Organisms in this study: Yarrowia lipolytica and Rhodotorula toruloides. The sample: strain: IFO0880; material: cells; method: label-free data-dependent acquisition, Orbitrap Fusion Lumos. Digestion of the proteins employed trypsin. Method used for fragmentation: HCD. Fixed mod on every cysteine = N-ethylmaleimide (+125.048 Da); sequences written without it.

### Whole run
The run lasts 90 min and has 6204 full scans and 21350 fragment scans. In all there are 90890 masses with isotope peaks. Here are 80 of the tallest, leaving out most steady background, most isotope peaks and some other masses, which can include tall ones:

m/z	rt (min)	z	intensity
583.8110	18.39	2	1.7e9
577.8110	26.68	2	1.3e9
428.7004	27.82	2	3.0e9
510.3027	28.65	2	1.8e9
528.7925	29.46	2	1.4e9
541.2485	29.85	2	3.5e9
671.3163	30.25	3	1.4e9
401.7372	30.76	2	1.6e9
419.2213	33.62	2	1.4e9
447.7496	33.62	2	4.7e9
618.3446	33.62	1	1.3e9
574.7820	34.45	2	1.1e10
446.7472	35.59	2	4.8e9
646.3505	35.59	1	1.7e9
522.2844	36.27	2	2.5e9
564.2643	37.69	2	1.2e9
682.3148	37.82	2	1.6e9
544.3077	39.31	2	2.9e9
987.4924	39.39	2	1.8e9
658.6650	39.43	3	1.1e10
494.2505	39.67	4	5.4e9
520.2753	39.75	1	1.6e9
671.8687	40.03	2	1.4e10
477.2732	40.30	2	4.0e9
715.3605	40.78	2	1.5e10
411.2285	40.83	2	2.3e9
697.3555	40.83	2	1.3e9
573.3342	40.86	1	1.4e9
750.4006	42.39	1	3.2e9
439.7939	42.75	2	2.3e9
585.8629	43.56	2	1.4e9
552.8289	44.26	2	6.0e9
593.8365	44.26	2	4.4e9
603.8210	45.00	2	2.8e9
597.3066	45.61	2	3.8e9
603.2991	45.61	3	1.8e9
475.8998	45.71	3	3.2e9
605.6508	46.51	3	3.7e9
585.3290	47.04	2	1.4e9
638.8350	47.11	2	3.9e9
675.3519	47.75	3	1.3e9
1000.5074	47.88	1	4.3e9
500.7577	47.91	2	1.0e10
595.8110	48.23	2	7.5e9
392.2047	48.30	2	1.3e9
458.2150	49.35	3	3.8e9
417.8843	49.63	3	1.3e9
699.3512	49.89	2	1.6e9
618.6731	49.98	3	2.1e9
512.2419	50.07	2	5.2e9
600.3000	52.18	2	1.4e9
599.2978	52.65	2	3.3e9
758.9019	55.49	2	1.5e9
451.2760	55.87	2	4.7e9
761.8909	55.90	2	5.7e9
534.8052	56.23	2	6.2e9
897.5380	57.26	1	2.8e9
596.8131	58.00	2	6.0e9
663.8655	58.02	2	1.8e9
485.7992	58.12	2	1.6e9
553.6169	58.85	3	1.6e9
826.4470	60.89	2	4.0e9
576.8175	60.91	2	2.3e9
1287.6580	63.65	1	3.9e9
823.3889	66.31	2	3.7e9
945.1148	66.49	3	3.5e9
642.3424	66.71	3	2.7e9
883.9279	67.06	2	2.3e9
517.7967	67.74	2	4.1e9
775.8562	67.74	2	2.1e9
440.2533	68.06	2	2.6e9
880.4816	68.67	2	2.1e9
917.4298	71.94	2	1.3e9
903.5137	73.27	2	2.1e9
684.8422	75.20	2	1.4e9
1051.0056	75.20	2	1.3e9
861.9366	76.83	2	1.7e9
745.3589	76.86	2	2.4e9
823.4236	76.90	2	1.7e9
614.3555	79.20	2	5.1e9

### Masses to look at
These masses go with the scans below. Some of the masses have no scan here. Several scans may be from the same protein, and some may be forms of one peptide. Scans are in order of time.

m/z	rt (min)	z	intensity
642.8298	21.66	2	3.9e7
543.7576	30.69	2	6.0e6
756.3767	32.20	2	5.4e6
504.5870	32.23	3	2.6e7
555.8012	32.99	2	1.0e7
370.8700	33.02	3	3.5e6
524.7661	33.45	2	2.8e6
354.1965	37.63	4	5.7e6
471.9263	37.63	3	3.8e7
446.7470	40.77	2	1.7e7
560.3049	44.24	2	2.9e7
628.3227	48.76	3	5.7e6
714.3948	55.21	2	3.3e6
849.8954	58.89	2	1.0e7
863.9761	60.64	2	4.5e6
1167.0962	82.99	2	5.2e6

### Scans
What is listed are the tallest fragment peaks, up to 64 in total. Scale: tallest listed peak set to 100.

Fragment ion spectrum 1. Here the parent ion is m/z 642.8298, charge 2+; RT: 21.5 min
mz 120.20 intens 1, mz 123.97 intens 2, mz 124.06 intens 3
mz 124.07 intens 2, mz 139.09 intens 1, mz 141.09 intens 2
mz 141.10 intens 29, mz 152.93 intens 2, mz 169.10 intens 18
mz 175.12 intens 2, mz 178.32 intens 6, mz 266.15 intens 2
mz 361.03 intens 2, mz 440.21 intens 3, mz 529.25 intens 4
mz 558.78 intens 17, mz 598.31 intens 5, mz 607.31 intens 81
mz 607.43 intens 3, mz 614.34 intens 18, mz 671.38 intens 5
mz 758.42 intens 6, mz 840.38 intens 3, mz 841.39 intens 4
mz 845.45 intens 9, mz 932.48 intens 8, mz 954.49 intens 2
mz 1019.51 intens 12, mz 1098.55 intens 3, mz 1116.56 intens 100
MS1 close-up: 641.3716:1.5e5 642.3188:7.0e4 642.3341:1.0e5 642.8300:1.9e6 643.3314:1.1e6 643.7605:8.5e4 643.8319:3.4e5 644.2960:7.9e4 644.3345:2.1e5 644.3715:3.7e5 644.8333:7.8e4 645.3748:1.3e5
Ranking:
  APPSSSSGPVTAAR: 99%
Matched peaks:
175.12 → y1
671.38 → y7
758.42 → y8
845.45 → y9
932.48 → y10
1019.51 → y11
1116.56 → y12
558.78 → y12++
607.31 → y13++
169.10 → b2
266.15 → b3
440.21 → b5
1098.55 → y12-H2O
141.10 → a2

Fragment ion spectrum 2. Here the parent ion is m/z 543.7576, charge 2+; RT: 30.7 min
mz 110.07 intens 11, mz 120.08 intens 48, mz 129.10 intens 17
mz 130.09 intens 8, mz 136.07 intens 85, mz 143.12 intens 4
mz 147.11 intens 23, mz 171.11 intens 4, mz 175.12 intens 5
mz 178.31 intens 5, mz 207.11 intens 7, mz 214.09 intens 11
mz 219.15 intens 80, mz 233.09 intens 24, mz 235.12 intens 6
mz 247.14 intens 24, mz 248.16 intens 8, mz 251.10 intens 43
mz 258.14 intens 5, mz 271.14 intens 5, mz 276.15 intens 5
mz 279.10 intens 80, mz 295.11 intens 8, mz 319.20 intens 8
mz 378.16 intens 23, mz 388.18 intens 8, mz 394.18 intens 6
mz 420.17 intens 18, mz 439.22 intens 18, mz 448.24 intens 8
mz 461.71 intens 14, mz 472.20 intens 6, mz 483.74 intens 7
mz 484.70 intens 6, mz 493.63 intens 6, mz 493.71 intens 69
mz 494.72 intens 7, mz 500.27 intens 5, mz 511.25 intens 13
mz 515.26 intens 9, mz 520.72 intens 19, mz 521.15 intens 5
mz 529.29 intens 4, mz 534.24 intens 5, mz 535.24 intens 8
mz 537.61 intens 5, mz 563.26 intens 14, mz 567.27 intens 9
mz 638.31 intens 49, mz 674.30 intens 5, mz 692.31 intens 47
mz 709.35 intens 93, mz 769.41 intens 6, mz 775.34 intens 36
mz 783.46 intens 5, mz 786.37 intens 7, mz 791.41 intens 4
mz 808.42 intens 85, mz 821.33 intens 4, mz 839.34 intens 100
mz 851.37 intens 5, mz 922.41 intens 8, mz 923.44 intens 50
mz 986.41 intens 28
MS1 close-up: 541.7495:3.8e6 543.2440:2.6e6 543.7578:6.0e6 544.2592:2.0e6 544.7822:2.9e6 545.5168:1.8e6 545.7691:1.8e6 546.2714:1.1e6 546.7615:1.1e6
Ranking:
  YDVAAQYEK: 99%
Matched peaks:
147.11 → y1
276.15 → y2
439.22 → y3
567.27 → y4
638.31 → y5
709.35 → y6
808.42 → y7
923.44 → y8
279.10 → b2
378.16 → b3
129.10 → y1-H2O
130.09 → y1-NH3
258.14 → y2-H2O
251.10 → a2
535.24 → p-NH3++
143.12 → int(VA-CO)
171.11 → int(VA)
136.07 → imm. Y
Likely also present: VFM[Oxidation]EDEATK (2+, m/z 543.24): b2 247.14, y2 248.16, y3 319.20, b3 394.18, y4 448.24, y5 563.26, y6 692.31, y7 839.34, y8 986.41

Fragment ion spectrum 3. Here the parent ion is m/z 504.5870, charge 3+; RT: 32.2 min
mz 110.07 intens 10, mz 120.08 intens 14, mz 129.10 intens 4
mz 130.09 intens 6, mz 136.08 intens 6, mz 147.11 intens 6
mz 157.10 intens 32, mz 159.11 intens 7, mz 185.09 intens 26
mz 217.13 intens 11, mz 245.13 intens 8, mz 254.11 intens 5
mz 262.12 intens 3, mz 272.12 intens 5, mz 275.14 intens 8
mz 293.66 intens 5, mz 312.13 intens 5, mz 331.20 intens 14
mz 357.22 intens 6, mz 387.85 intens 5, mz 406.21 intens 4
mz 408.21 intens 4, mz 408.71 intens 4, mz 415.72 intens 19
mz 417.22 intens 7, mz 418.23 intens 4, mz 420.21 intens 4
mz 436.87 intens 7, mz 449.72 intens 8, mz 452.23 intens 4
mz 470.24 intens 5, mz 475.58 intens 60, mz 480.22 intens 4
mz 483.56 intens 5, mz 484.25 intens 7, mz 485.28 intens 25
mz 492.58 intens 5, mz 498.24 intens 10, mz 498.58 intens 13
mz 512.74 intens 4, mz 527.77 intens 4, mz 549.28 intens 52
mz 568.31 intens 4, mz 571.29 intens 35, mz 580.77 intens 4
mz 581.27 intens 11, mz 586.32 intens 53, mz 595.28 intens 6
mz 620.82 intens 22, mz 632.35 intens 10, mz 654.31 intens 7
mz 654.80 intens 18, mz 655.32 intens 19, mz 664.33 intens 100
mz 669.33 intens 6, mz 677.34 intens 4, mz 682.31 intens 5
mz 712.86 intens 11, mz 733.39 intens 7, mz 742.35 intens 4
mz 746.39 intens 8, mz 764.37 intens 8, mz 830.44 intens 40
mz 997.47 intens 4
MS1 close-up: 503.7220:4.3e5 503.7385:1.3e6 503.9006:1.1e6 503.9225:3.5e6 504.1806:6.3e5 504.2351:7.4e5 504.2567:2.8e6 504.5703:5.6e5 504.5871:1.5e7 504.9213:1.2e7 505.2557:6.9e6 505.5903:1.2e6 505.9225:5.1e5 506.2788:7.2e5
Ranking:
  SPSVSSHPFPASPSK: 99%
Matched peaks:
147.11 → y1
331.20 → y3
418.23 → y4
586.32 → y6
293.66 → y6++
733.39 → y7
830.44 → y8
415.72 → y8++
484.25 → y9++
527.77 → y10++
571.29 → y11++
620.82 → y12++
664.33 → y13++
712.86 → y14++
475.58 → y14+++
185.09 → b2
272.12 → b3
682.31 → b7
129.10 → y1-H2O
130.09 → y1-NH3
568.31 → y6-H2O
655.32 → y13-H2O++
254.11 → b3-H2O
157.10 → a2
498.58 → p-H2O+++
217.13 → int(PF-CO)
245.13 → int(PF)
312.13 → int(SSH)
595.28 → int(PSVSSH)
110.07 → imm. H
120.08 → imm. F
Likely also present: RSLQFNSQPNYR (3+, m/z 503.92): b3 357.22, y3 452.23, b4 485.28, y4 549.28, b5 632.35, y5 677.34, b6 746.39, y6 764.37

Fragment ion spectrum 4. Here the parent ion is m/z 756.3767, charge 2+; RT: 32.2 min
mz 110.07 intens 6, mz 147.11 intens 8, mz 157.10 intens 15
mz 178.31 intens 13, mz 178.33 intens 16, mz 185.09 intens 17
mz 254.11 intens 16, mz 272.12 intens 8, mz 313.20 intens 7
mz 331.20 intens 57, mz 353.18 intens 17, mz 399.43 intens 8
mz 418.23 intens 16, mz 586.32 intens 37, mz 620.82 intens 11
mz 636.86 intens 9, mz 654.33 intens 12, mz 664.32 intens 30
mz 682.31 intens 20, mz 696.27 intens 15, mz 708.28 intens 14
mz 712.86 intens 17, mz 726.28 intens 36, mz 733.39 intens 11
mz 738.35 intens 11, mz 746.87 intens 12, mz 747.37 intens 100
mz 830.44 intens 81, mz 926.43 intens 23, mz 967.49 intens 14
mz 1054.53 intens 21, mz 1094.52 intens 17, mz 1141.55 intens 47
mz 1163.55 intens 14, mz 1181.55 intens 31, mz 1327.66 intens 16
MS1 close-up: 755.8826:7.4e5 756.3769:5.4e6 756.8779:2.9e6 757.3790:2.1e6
Same neutral mass as scan 3, in a different charge state and at about the same time. Recurring here: that scan's y1, y3, y4, y6, y7, y8, y12++ and y14++.
Ranking:
  SPSVSSHPFPASPSK: 99%
Matched peaks:
147.11 → y1
331.20 → y3
418.23 → y4
586.32 → y6
733.39 → y7
830.44 → y8
967.49 → y9
1054.53 → y10
1141.55 → y11
620.82 → y12++
1327.66 → y13
712.86 → y14++
185.09 → b2
272.12 → b3
682.31 → b7
926.43 → b9
1094.52 → b11
1181.55 → b12
254.11 → b3-H2O
353.18 → b4-H2O
1163.55 → b12-H2O
157.10 → a2
747.37 → p-H2O++
110.07 → imm. H

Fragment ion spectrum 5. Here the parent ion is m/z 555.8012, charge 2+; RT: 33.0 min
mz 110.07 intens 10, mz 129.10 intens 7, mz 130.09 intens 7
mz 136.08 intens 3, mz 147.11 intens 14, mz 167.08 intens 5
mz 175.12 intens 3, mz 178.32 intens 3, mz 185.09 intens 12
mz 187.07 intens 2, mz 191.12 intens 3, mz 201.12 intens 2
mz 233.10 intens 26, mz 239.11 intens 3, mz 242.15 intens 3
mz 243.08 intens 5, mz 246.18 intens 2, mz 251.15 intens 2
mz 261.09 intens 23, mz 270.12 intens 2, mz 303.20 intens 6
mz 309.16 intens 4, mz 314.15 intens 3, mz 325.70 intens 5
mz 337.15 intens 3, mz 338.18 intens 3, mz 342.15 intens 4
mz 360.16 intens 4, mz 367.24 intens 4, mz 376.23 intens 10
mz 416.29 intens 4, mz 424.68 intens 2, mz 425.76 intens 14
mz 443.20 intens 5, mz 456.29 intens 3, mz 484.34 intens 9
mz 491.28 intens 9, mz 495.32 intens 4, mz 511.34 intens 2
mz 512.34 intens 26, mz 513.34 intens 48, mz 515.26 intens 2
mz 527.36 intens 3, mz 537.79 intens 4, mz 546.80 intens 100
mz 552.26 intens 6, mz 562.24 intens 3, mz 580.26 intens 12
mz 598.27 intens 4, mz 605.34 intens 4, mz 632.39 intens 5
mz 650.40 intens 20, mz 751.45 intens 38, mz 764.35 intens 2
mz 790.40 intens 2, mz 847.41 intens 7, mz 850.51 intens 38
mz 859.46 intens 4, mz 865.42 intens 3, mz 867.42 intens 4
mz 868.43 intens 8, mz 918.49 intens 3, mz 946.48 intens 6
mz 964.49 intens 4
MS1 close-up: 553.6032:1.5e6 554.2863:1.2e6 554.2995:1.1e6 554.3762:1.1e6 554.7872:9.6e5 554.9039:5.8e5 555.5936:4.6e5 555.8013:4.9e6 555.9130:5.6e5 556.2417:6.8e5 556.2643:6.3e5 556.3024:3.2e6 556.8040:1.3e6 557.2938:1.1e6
Ranking:
  EMVTHPLGVK: 99%
Matched peaks:
147.11 → y1
246.18 → y2
303.20 → y3
416.29 → y4
513.34 → y5
650.40 → y6
325.70 → y6++
751.45 → y7
376.23 → y7++
850.51 → y8
425.76 → y8++
491.28 → y9++
261.09 → b2
360.16 → b3
598.27 → b5
865.42 → b8
964.49 → b9
129.10 → y1-H2O
130.09 → y1-NH3
243.08 → b2-H2O
342.15 → b3-H2O
443.20 → b4-H2O
580.26 → b5-H2O
790.40 → b7-H2O
847.41 → b8-H2O
946.48 → b9-H2O
233.10 → a2
546.80 → p-H2O++
201.12 → int(VT)
239.11 → int(TH)
338.18 → int(VTH)
367.24 → int(PLGV)
110.07 → imm. H

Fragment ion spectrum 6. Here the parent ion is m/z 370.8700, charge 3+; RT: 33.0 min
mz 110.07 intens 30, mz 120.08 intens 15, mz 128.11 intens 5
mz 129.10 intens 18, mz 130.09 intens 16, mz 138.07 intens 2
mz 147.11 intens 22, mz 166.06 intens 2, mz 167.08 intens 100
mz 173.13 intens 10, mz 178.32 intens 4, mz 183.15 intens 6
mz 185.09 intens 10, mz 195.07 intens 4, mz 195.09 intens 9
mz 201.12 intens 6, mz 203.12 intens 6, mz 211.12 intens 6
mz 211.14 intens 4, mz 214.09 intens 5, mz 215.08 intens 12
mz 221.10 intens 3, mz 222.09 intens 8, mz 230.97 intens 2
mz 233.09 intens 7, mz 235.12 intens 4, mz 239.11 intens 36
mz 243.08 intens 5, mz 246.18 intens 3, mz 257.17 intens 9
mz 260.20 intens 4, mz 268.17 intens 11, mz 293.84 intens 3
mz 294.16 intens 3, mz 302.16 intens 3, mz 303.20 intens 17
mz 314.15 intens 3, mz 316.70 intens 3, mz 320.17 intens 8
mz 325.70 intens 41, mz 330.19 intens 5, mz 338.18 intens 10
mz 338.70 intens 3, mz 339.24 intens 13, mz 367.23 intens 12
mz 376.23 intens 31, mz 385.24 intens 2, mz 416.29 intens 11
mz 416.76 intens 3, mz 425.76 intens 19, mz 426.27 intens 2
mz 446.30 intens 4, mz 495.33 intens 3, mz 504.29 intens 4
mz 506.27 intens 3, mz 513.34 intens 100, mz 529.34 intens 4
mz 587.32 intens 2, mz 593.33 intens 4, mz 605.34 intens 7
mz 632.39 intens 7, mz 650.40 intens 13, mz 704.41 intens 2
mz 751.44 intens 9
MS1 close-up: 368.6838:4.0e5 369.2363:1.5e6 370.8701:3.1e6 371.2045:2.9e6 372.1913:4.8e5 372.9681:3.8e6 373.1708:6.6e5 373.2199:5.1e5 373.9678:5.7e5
Same neutral mass as scan 5, in a different charge state and at about the same time. Recurring here: that scan's y3, y4, y5, y6, y6++, y7, y7++ and y8++.
Ranking:
  EMVTHPLGVK: 99%
Matched peaks:
147.11 → y1
246.18 → y2
303.20 → y3
416.29 → y4
513.34 → y5
257.17 → y5++
650.40 → y6
325.70 → y6++
751.44 → y7
376.23 → y7++
425.76 → y8++
129.10 → y1-H2O
130.09 → y1-NH3
416.76 → y8-H2O++
243.08 → b2-H2O
233.09 → a2
173.13 → int(VT-CO)
183.15 → int(PL-CO)
201.12 → int(VT)
211.12 → int(TH-CO)
211.14 → int(PL)
221.10 → int(TH-H2O)
235.12 → int(HP)
239.11 → int(TH)
268.17 → int(PLG)
320.17 → int(VTH-H2O)
338.18 → int(VTH)
367.23 → int(PLGV)
110.07 → imm. H

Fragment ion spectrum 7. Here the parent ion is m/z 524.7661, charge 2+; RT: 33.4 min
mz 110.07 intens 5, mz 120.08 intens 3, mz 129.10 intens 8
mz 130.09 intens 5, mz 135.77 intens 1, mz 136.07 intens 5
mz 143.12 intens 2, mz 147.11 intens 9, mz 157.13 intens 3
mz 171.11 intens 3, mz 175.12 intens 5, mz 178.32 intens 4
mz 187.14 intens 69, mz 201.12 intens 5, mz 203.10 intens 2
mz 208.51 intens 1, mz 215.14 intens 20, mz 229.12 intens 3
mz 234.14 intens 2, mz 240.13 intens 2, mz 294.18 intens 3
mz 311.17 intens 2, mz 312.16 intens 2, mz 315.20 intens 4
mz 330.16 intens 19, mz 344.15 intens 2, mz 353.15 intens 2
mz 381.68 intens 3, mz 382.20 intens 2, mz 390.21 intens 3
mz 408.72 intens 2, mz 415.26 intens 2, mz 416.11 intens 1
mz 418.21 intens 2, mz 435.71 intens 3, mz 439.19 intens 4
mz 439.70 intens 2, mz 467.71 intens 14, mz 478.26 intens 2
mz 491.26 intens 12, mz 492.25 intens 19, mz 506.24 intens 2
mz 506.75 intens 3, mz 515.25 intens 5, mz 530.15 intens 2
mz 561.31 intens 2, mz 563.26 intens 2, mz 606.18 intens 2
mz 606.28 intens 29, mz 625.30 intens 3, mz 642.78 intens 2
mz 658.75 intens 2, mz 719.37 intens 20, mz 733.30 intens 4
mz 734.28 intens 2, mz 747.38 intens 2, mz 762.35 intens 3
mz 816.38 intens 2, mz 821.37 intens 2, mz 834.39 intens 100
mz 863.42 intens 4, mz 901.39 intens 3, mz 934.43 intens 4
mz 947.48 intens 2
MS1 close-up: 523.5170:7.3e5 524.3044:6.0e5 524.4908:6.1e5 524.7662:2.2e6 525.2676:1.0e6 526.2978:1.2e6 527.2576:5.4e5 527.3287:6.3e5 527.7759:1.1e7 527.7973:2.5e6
Ranking:
  TLDIDTTNR: 99%
Matched peaks:
175.12 → y1
390.21 → y3
491.26 → y4
606.28 → y5
719.37 → y6
834.39 → y7
947.48 → y8
215.14 → b2
330.16 → b3
816.38 → y7-H2O
312.16 → b3-H2O
187.14 → a2
201.12 → int(LD-CO)
203.10 → int(TT)
229.12 → int(LD)
344.15 → int(DID)

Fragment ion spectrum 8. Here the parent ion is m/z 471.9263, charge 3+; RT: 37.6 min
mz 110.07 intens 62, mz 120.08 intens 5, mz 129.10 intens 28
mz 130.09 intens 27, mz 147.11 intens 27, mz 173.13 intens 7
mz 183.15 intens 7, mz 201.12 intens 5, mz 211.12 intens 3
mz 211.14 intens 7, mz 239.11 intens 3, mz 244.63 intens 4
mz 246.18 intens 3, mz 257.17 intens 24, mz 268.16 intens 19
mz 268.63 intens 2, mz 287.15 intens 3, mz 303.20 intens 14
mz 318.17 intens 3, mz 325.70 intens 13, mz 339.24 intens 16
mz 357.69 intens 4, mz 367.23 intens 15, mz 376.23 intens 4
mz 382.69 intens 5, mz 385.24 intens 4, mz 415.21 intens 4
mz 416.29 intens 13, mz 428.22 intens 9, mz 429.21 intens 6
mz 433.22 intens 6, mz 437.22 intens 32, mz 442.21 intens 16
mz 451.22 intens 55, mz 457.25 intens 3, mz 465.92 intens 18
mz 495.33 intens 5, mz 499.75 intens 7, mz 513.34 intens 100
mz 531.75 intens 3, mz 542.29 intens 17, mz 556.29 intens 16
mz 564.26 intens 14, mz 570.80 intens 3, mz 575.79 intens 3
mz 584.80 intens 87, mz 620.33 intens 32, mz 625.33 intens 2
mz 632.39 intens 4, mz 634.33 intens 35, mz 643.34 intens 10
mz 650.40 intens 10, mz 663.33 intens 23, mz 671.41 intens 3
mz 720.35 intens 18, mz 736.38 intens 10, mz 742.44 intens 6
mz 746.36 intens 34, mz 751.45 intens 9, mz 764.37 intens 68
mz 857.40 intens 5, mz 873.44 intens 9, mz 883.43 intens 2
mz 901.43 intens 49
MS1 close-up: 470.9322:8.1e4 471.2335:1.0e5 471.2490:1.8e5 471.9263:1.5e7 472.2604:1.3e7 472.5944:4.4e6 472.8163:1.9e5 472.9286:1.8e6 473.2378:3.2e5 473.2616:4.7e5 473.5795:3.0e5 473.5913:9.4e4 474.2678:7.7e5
Relative to scan 6, this peptide measures about 303.17 Da heavier. Shared peaks include scan 6's y3, y4, y5, y5++, y6, y6++, y7 and y7++.
Ranking:
  FREMVTHPLGVK: 99%
Matched peaks:
147.11 → y1
246.18 → y2
303.20 → y3
416.29 → y4
513.34 → y5
257.17 → y5++
650.40 → y6
325.70 → y6++
751.45 → y7
376.23 → y7++
433.22 → b3
564.26 → b4
663.33 → b5
764.37 → b6
382.69 → b6++
901.43 → b7
451.22 → b7++
499.75 → b8++
556.29 → b9++
584.80 → b10++
634.33 → b11++
129.10 → y1-H2O
130.09 → y1-NH3
287.15 → b2-NH3
415.21 → b3-H2O
746.36 → b6-H2O
883.43 → b7-H2O
442.21 → b7-H2O++
575.79 → b10-H2O++
736.38 → a6
873.44 → a7
465.92 → p-H2O+++
173.13 → int(VT-CO)
183.15 → int(PL-CO)
201.12 → int(VT)
211.12 → int(TH-CO)
211.14 → int(PL)
239.11 → int(TH)
268.16 → int(PLG)
367.23 → int(PLGV)
110.07 → imm. H
120.08 → imm. F

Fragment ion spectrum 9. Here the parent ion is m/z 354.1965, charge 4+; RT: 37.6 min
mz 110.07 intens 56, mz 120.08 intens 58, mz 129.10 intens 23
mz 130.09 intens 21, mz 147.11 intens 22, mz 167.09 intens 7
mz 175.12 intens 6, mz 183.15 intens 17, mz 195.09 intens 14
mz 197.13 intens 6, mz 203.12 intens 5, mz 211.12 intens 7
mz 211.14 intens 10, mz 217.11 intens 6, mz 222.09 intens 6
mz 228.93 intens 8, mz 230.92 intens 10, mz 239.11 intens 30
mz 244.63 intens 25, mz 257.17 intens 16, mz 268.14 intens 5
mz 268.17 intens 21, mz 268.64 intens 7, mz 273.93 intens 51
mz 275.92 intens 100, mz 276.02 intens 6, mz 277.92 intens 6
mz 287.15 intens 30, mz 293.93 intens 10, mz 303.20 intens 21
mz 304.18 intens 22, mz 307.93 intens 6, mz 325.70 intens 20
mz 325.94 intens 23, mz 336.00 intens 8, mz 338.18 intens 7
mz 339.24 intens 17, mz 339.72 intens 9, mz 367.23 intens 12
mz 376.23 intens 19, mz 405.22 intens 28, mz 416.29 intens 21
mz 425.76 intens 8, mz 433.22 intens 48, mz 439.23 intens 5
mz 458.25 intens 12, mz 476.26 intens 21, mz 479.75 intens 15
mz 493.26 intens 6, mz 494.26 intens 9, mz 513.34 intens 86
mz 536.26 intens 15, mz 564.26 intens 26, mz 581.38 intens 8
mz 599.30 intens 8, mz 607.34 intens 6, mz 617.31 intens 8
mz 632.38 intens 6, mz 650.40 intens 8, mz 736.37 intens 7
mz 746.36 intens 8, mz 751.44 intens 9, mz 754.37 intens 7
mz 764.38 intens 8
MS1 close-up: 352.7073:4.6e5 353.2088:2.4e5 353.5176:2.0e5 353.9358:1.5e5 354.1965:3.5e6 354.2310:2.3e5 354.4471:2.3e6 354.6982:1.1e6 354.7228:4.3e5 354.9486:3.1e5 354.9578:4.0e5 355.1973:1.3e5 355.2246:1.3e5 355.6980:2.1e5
The same neutral mass as scan 8, in a different charge state and at about the same time. The peaks in common include that scan's y3, y4, y5, y5++, y6, y6++, y7 and y7++.
Ranking:
  FREMVTHPLGVK: 99%
Matched peaks:
147.11 → y1
303.20 → y3
416.29 → y4
513.34 → y5
257.17 → y5++
650.40 → y6
325.70 → y6++
751.44 → y7
376.23 → y7++
425.76 → y8++
304.18 → b2
433.22 → b3
217.11 → b3++
564.26 → b4
764.38 → b6
129.10 → y1-H2O
130.09 → y1-NH3
287.15 → b2-NH3
746.36 → b6-H2O
405.22 → a3
536.26 → a4
183.15 → int(PL-CO)
211.12 → int(TH-CO)
211.14 → int(PL)
239.11 → int(TH)
268.17 → int(PLG)
338.18 → int(VTH)
367.23 → int(PLGV)
110.07 → imm. H
120.08 → imm. F

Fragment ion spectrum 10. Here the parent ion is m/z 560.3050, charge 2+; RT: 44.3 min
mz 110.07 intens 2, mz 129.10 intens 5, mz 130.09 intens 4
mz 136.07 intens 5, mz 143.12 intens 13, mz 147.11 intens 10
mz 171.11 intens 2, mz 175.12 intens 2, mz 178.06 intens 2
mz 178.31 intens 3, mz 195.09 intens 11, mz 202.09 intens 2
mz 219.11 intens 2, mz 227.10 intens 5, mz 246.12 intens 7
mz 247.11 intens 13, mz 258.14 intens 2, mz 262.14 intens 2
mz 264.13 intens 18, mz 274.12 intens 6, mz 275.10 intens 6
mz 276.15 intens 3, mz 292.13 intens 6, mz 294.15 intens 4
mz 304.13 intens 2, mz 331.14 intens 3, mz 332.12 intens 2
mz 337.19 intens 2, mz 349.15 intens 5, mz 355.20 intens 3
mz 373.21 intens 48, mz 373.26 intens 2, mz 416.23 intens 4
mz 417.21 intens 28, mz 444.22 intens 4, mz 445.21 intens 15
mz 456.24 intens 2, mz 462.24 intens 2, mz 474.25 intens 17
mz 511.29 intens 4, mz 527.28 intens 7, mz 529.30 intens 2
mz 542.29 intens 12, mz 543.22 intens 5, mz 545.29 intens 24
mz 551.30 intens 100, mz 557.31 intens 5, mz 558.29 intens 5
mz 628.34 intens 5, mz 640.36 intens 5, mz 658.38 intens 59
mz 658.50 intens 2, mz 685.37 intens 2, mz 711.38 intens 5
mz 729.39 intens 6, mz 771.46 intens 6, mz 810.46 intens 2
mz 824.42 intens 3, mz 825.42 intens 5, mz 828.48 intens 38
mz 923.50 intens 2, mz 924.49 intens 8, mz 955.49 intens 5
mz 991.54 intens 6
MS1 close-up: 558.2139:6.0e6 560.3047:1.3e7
Ranking:
  QYGILATPEK: 50%
  QYGIIATPEK: 50%
Matched peaks (first sequence):
147.11 → y1
276.15 → y2
373.21 → y3
474.25 → y4
545.29 → y5
658.38 → y6
771.46 → y7
828.48 → y8
991.54 → y9
292.13 → b2
349.15 → b3
462.24 → b4
129.10 → y1-H2O
130.09 → y1-NH3
258.14 → y2-H2O
355.20 → y3-H2O
527.28 → y5-H2O
640.36 → y6-H2O
274.12 → b2-H2O
275.10 → b2-NH3
331.14 → b3-H2O
332.12 → b3-NH3
444.22 → b4-H2O
445.21 → b4-NH3
557.31 → b5-H2O
558.29 → b5-NH3
628.34 → b6-H2O
729.39 → b7-H2O
955.49 → b9-H2O
264.13 → a2
551.30 → p-H2O++
143.12 → int(GI-CO)
171.11 → int(GI)
227.10 → int(PE)
136.07 → imm. Y

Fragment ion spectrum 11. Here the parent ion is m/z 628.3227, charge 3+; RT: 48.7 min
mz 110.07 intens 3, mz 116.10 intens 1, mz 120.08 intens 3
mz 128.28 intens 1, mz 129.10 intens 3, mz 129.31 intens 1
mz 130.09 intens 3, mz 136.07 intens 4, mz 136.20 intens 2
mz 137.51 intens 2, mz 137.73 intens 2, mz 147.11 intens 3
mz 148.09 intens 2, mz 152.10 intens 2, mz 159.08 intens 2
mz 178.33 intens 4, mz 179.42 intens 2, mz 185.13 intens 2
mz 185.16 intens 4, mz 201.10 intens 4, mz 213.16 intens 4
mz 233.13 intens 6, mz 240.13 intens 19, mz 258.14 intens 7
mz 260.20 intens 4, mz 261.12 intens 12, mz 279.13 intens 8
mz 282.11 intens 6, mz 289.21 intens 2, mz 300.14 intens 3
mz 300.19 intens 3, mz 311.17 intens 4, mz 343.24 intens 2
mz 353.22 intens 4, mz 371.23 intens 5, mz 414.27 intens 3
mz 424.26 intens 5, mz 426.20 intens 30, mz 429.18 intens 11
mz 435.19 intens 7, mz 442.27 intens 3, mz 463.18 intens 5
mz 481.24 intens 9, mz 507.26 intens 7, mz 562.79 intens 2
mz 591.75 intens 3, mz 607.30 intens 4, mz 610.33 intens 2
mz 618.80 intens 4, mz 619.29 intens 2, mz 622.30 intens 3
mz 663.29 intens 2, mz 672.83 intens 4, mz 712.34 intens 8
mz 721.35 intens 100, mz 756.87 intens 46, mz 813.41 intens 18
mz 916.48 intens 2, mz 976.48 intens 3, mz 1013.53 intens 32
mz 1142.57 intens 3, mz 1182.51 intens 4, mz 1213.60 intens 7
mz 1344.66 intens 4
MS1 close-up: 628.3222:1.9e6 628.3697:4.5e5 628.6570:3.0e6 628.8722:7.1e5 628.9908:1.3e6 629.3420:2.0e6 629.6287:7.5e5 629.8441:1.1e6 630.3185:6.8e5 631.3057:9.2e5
Ranking:
  ASVLAPMAEPHTTSTELK: 99%
Matched peaks:
147.11 → y1
260.20 → y2
916.48 → y8
1013.53 → y9
507.26 → y9++
1142.57 → y10
1213.60 → y11
607.30 → y11++
672.83 → y12++
721.35 → y13++
756.87 → y14++
813.41 → y15++
159.08 → b2
258.14 → b3
371.23 → b4
442.27 → b5
129.10 → y1-H2O
130.09 → y1-NH3
562.79 → y10-H2O++
712.34 → y13-H2O++
240.13 → b3-H2O
353.22 → b4-H2O
424.26 → b5-H2O
343.24 → a4
414.27 → a5
185.13 → int(LA)
185.16 → int(VL-CO)
213.16 → int(VL)
300.14 → int(APM)
300.19 → int(SVL)
429.18 → int(PMAE)
663.29 → int(PMAEPH)
110.07 → imm. H

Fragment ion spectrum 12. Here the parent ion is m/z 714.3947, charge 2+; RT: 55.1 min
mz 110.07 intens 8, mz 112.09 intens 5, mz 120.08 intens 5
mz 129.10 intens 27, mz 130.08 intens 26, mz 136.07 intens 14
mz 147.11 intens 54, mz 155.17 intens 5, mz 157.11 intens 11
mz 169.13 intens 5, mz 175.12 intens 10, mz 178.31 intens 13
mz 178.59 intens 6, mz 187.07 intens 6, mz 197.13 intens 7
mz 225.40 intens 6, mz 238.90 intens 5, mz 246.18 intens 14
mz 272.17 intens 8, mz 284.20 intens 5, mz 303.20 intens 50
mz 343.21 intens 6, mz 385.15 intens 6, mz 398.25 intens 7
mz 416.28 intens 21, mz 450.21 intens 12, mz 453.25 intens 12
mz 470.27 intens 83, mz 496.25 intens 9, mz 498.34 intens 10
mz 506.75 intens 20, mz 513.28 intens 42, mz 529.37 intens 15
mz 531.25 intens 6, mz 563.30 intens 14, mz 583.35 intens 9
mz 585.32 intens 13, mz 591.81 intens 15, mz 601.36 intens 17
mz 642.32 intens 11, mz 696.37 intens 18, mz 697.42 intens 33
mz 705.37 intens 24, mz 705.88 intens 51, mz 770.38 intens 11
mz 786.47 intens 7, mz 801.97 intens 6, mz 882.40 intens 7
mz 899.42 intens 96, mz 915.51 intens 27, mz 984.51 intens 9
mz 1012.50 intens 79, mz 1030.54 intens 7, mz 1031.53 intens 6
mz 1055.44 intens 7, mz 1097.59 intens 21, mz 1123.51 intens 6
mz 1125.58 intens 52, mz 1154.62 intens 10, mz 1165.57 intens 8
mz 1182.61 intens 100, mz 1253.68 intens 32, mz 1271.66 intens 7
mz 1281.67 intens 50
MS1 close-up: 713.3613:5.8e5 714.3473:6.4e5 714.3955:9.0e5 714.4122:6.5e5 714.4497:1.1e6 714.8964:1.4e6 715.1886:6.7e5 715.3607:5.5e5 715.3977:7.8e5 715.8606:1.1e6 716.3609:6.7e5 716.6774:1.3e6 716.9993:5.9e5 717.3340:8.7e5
Ranking:
  RIQDEAGELLGVK: 99%
Matched peaks:
147.11 → y1
246.18 → y2
303.20 → y3
416.28 → y4
529.37 → y5
786.47 → y8
915.51 → y9
1030.54 → y10
1271.66 → y12
398.25 → b3
513.28 → b4
642.32 → b5
770.38 → b7
899.42 → b8
450.21 → b8++
1012.50 → b9
506.75 → b9++
1125.58 → b10
563.30 → b10++
1182.61 → b11
591.81 → b11++
1281.67 → b12
129.10 → y1-H2O
130.08 → y1-NH3
697.42 → y7-H2O
1253.68 → y12-H2O
496.25 → b4-NH3
882.40 → b8-NH3
1165.57 → b11-NH3
984.51 → a9
1097.59 → a10
1154.62 → a11
705.88 → p-NH3++
187.07 → int(GE)
112.09 → imm. R-NH3

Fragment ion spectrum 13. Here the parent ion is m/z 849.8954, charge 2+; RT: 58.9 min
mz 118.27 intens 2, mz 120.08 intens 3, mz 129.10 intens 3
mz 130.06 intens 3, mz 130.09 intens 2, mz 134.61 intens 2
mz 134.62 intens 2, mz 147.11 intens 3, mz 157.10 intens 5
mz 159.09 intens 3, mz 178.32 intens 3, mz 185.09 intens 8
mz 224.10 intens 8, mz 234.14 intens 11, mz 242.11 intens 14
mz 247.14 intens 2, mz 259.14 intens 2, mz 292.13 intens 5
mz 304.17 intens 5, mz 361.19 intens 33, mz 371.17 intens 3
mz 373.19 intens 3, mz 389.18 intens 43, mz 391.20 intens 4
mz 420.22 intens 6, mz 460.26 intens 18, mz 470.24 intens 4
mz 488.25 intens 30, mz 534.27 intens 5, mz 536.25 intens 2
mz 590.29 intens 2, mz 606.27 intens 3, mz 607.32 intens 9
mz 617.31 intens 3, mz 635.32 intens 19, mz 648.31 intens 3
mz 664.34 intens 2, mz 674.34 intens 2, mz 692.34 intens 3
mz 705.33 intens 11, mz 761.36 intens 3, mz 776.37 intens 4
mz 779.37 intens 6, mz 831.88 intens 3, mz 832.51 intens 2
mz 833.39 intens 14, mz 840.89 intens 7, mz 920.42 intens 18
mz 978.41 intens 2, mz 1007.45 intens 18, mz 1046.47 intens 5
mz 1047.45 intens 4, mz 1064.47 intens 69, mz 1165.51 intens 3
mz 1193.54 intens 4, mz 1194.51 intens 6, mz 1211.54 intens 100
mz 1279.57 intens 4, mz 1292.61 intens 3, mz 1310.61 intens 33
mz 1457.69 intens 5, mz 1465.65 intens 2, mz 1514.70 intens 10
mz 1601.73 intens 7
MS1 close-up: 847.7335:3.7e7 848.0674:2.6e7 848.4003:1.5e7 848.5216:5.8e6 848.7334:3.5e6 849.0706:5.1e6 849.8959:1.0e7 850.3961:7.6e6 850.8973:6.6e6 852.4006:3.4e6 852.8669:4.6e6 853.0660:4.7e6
Ranking:
  PSGFVFGSSGAGNNWSK: 99%
Matched peaks:
147.11 → y1
234.14 → y2
420.22 → y3
534.27 → y4
648.31 → y5
705.33 → y6
776.37 → y7
833.39 → y8
920.42 → y9
1007.45 → y10
1064.47 → y11
1211.54 → y12
606.27 → y12++
1310.61 → y13
1457.69 → y14
1514.70 → y15
1601.73 → y16
185.09 → b2
242.11 → b3
389.18 → b4
488.25 → b5
635.32 → b6
692.34 → b7
779.37 → b8
1279.57 → b14
1465.65 → b15
129.10 → y1-H2O
130.09 → y1-NH3
1046.47 → y11-H2O
1047.45 → y11-NH3
1193.54 → y12-H2O
1194.51 → y12-NH3
1292.61 → y13-H2O
224.10 → b3-H2O
371.17 → b4-H2O
470.24 → b5-H2O
617.31 → b6-H2O
761.36 → b8-H2O
157.10 → a2
361.19 → a4
460.26 → a5
607.32 → a6
664.34 → a7
840.89 → p-H2O++
247.14 → int(FV)
292.13 → int(SGF)
304.17 → int(GFV)
391.20 → int(SGFV)
120.08 → imm. F
159.09 → imm. W

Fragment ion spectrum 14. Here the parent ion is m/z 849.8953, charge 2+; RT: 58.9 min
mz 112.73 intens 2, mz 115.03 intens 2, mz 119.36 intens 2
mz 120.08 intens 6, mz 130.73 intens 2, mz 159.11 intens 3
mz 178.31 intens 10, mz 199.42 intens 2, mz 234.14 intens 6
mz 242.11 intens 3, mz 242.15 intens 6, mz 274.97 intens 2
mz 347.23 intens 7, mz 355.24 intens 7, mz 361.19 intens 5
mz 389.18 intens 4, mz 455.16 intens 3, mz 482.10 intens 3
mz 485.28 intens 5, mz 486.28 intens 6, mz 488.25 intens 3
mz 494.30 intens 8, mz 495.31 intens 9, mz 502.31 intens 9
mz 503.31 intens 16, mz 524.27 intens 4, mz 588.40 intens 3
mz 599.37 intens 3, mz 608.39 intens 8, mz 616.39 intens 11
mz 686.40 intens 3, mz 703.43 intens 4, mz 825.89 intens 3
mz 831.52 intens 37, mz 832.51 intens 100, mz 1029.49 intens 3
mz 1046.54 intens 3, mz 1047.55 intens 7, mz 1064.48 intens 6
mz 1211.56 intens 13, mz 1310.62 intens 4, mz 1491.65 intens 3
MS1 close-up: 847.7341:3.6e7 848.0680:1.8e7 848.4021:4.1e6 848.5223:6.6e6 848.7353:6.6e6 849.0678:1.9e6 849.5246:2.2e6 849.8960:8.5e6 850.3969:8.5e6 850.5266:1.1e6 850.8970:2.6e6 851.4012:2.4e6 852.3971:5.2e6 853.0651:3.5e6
Same precursor as scan 13 and at about the same time. Shared peaks include scan 13's b3, b4, b5, y2, y11, y12 and y13.
Ranking:
  PSGFVFGSSGAGNNWSK: 90%
Matched peaks:
234.14 → y2
1064.48 → y11
1211.56 → y12
1310.62 → y13
242.11 → b3
389.18 → b4
488.25 → b5
120.08 → imm. F

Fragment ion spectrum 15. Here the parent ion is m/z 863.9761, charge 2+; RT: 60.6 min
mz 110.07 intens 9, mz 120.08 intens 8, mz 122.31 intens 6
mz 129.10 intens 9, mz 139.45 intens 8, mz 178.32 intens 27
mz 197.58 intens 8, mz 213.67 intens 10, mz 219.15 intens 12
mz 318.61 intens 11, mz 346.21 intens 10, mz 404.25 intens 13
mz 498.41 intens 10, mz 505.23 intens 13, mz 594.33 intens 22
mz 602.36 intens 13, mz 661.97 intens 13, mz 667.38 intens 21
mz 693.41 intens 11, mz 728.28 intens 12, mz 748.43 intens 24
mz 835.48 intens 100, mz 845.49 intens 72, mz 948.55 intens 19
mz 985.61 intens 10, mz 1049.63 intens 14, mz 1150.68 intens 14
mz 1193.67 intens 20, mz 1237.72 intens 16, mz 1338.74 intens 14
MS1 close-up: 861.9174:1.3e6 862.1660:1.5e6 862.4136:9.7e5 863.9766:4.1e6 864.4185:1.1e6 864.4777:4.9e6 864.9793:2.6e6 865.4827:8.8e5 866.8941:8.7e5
Ranking:
  FVAATSTTLPAPPGQLR: 90%
Matched peaks:
667.38 → y6
835.48 → y8
948.55 → y9
1049.63 → y10
1150.68 → y11
1338.74 → y13
219.15 → a2
120.08 → imm. F

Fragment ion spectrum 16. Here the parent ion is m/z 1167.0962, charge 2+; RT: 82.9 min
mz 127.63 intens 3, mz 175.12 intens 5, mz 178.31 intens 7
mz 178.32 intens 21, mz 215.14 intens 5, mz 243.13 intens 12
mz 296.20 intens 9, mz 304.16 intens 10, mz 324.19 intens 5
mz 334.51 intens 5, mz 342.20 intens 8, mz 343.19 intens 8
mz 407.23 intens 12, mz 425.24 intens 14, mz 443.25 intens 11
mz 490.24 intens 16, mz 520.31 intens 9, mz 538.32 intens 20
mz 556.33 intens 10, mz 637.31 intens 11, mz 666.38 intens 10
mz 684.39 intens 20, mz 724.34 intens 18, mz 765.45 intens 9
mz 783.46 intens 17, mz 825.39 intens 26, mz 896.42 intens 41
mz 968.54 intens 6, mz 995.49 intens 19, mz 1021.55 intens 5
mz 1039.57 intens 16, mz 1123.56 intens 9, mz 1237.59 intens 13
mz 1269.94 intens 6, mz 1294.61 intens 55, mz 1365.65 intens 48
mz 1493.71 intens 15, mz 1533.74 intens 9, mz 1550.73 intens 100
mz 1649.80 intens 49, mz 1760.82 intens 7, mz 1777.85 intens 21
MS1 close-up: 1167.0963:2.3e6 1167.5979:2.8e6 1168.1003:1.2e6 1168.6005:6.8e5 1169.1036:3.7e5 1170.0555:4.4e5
Ranking:
  ELVTLQVGQAGNQVATSFWER: 99%
Matched peaks:
175.12 → y1
304.16 → y2
490.24 → y3
637.31 → y4
724.34 → y5
825.39 → y6
896.42 → y7
995.49 → y8
1123.56 → y9
1237.59 → y10
1294.61 → y11
1365.65 → y12
1493.71 → y13
1550.73 → y14
1649.80 → y15
1777.85 → y16
243.13 → b2
342.20 → b3
443.25 → b4
556.33 → b5
684.39 → b6
783.46 → b7
968.54 → b9
1039.57 → b10
1760.82 → y16-NH3
324.19 → b3-H2O
425.24 → b4-H2O
538.32 → b5-H2O
666.38 → b6-H2O
765.45 → b7-H2O
215.14 → a2
343.19 → int(TLQ)

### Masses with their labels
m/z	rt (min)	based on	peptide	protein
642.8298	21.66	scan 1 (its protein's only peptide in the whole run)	APPSSSSGPVTAAR	t-SNARE coiled-coil homology domain-containing protein (A0A0K3CIQ7) (rests on one peptide)
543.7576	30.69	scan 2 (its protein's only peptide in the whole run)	YDVAAQYEK	Crossover junction endonuclease MUS81 (A0A0K3CNW7) (rests on one peptide)
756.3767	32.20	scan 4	SPSVSSHPFPASPSK	Kinase (A0A0K3CR77)
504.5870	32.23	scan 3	SPSVSSHPFPASPSK	Kinase (A0A0K3CR77)
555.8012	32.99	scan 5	EMVTHPLGVK	RHTO0S02e07602g1_1 (A0A061AGZ6)
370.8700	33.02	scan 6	EMVTHPLGVK	RHTO0S02e07602g1_1 (A0A061AGZ6)
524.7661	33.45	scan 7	TLDIDTTNR	RHTO0S02e07602g1_1 (A0A061AGZ6)
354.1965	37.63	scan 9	FREMVTHPLGVK	RHTO0S02e07602g1_1 (A0A061AGZ6)
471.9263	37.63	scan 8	FREMVTHPLGVK	RHTO0S02e07602g1_1 (A0A061AGZ6)
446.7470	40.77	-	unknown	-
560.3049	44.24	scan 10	QYGILATPEK (I or L uncertain)	Kinase (A0A0K3CR77)
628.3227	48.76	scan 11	ASVLAPMAEPHTTSTELK	Kinase (A0A0K3CR77)
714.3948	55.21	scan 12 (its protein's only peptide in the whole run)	RIQDEAGELLGVK	BY PROTMAP: gi|472582356|gb|EMS20048.1| cell division control protein 23 [Rhodosporidium toruloides NP11] gi|647400260|emb|CDR45565.1| RHTO0S11e02036g1_1 [Rhodosporidium toruloides] (A0A0K3CB45) (rests on one peptide)
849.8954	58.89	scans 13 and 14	PSGFVFGSSGAGNNWSK	Tubulin beta chain (A0A061AWI8)
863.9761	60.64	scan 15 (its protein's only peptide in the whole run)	FVAATSTTLPAPPGQLR	BY PROTMAP: gi|472584681|gb|EMS22267.1| MFS multidrug transporter [Rhodosporidium toruloides NP11] gi|647399212|emb|CDR43767.1| RHTO0S08e05402g1_1 [Rhodosporidium toruloides] (A0A0K3CES3) (rests on one peptide)
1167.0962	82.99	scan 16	ELVTLQVGQAGNQVATSFWER	Tubulin beta chain (A0A061AWI8)

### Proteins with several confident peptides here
- Scans 3, 4, 10 and 11: 3 peptides of Kinase (FGENESH: predicted gene_11.63, A0A0K3CR77). These scans cover residues 216-230, 1102-1111 and 1222-1239 of its 1455 residues.
- Scans 5, 6, 7, 8 and 9: 3 peptides of RHTO0S02e07602g1_1 (RHTO0S_02e07602g, A0A061AGZ6). These scans cover residues 80-91 and 271-279 of its 959 residues.
- Scans 13, 14 and 16: 2 peptides of Tubulin beta chain (RHTO0S_06e07888g, A0A061AWI8). These scans cover residues 3-23 and 88-104 of its 451 residues.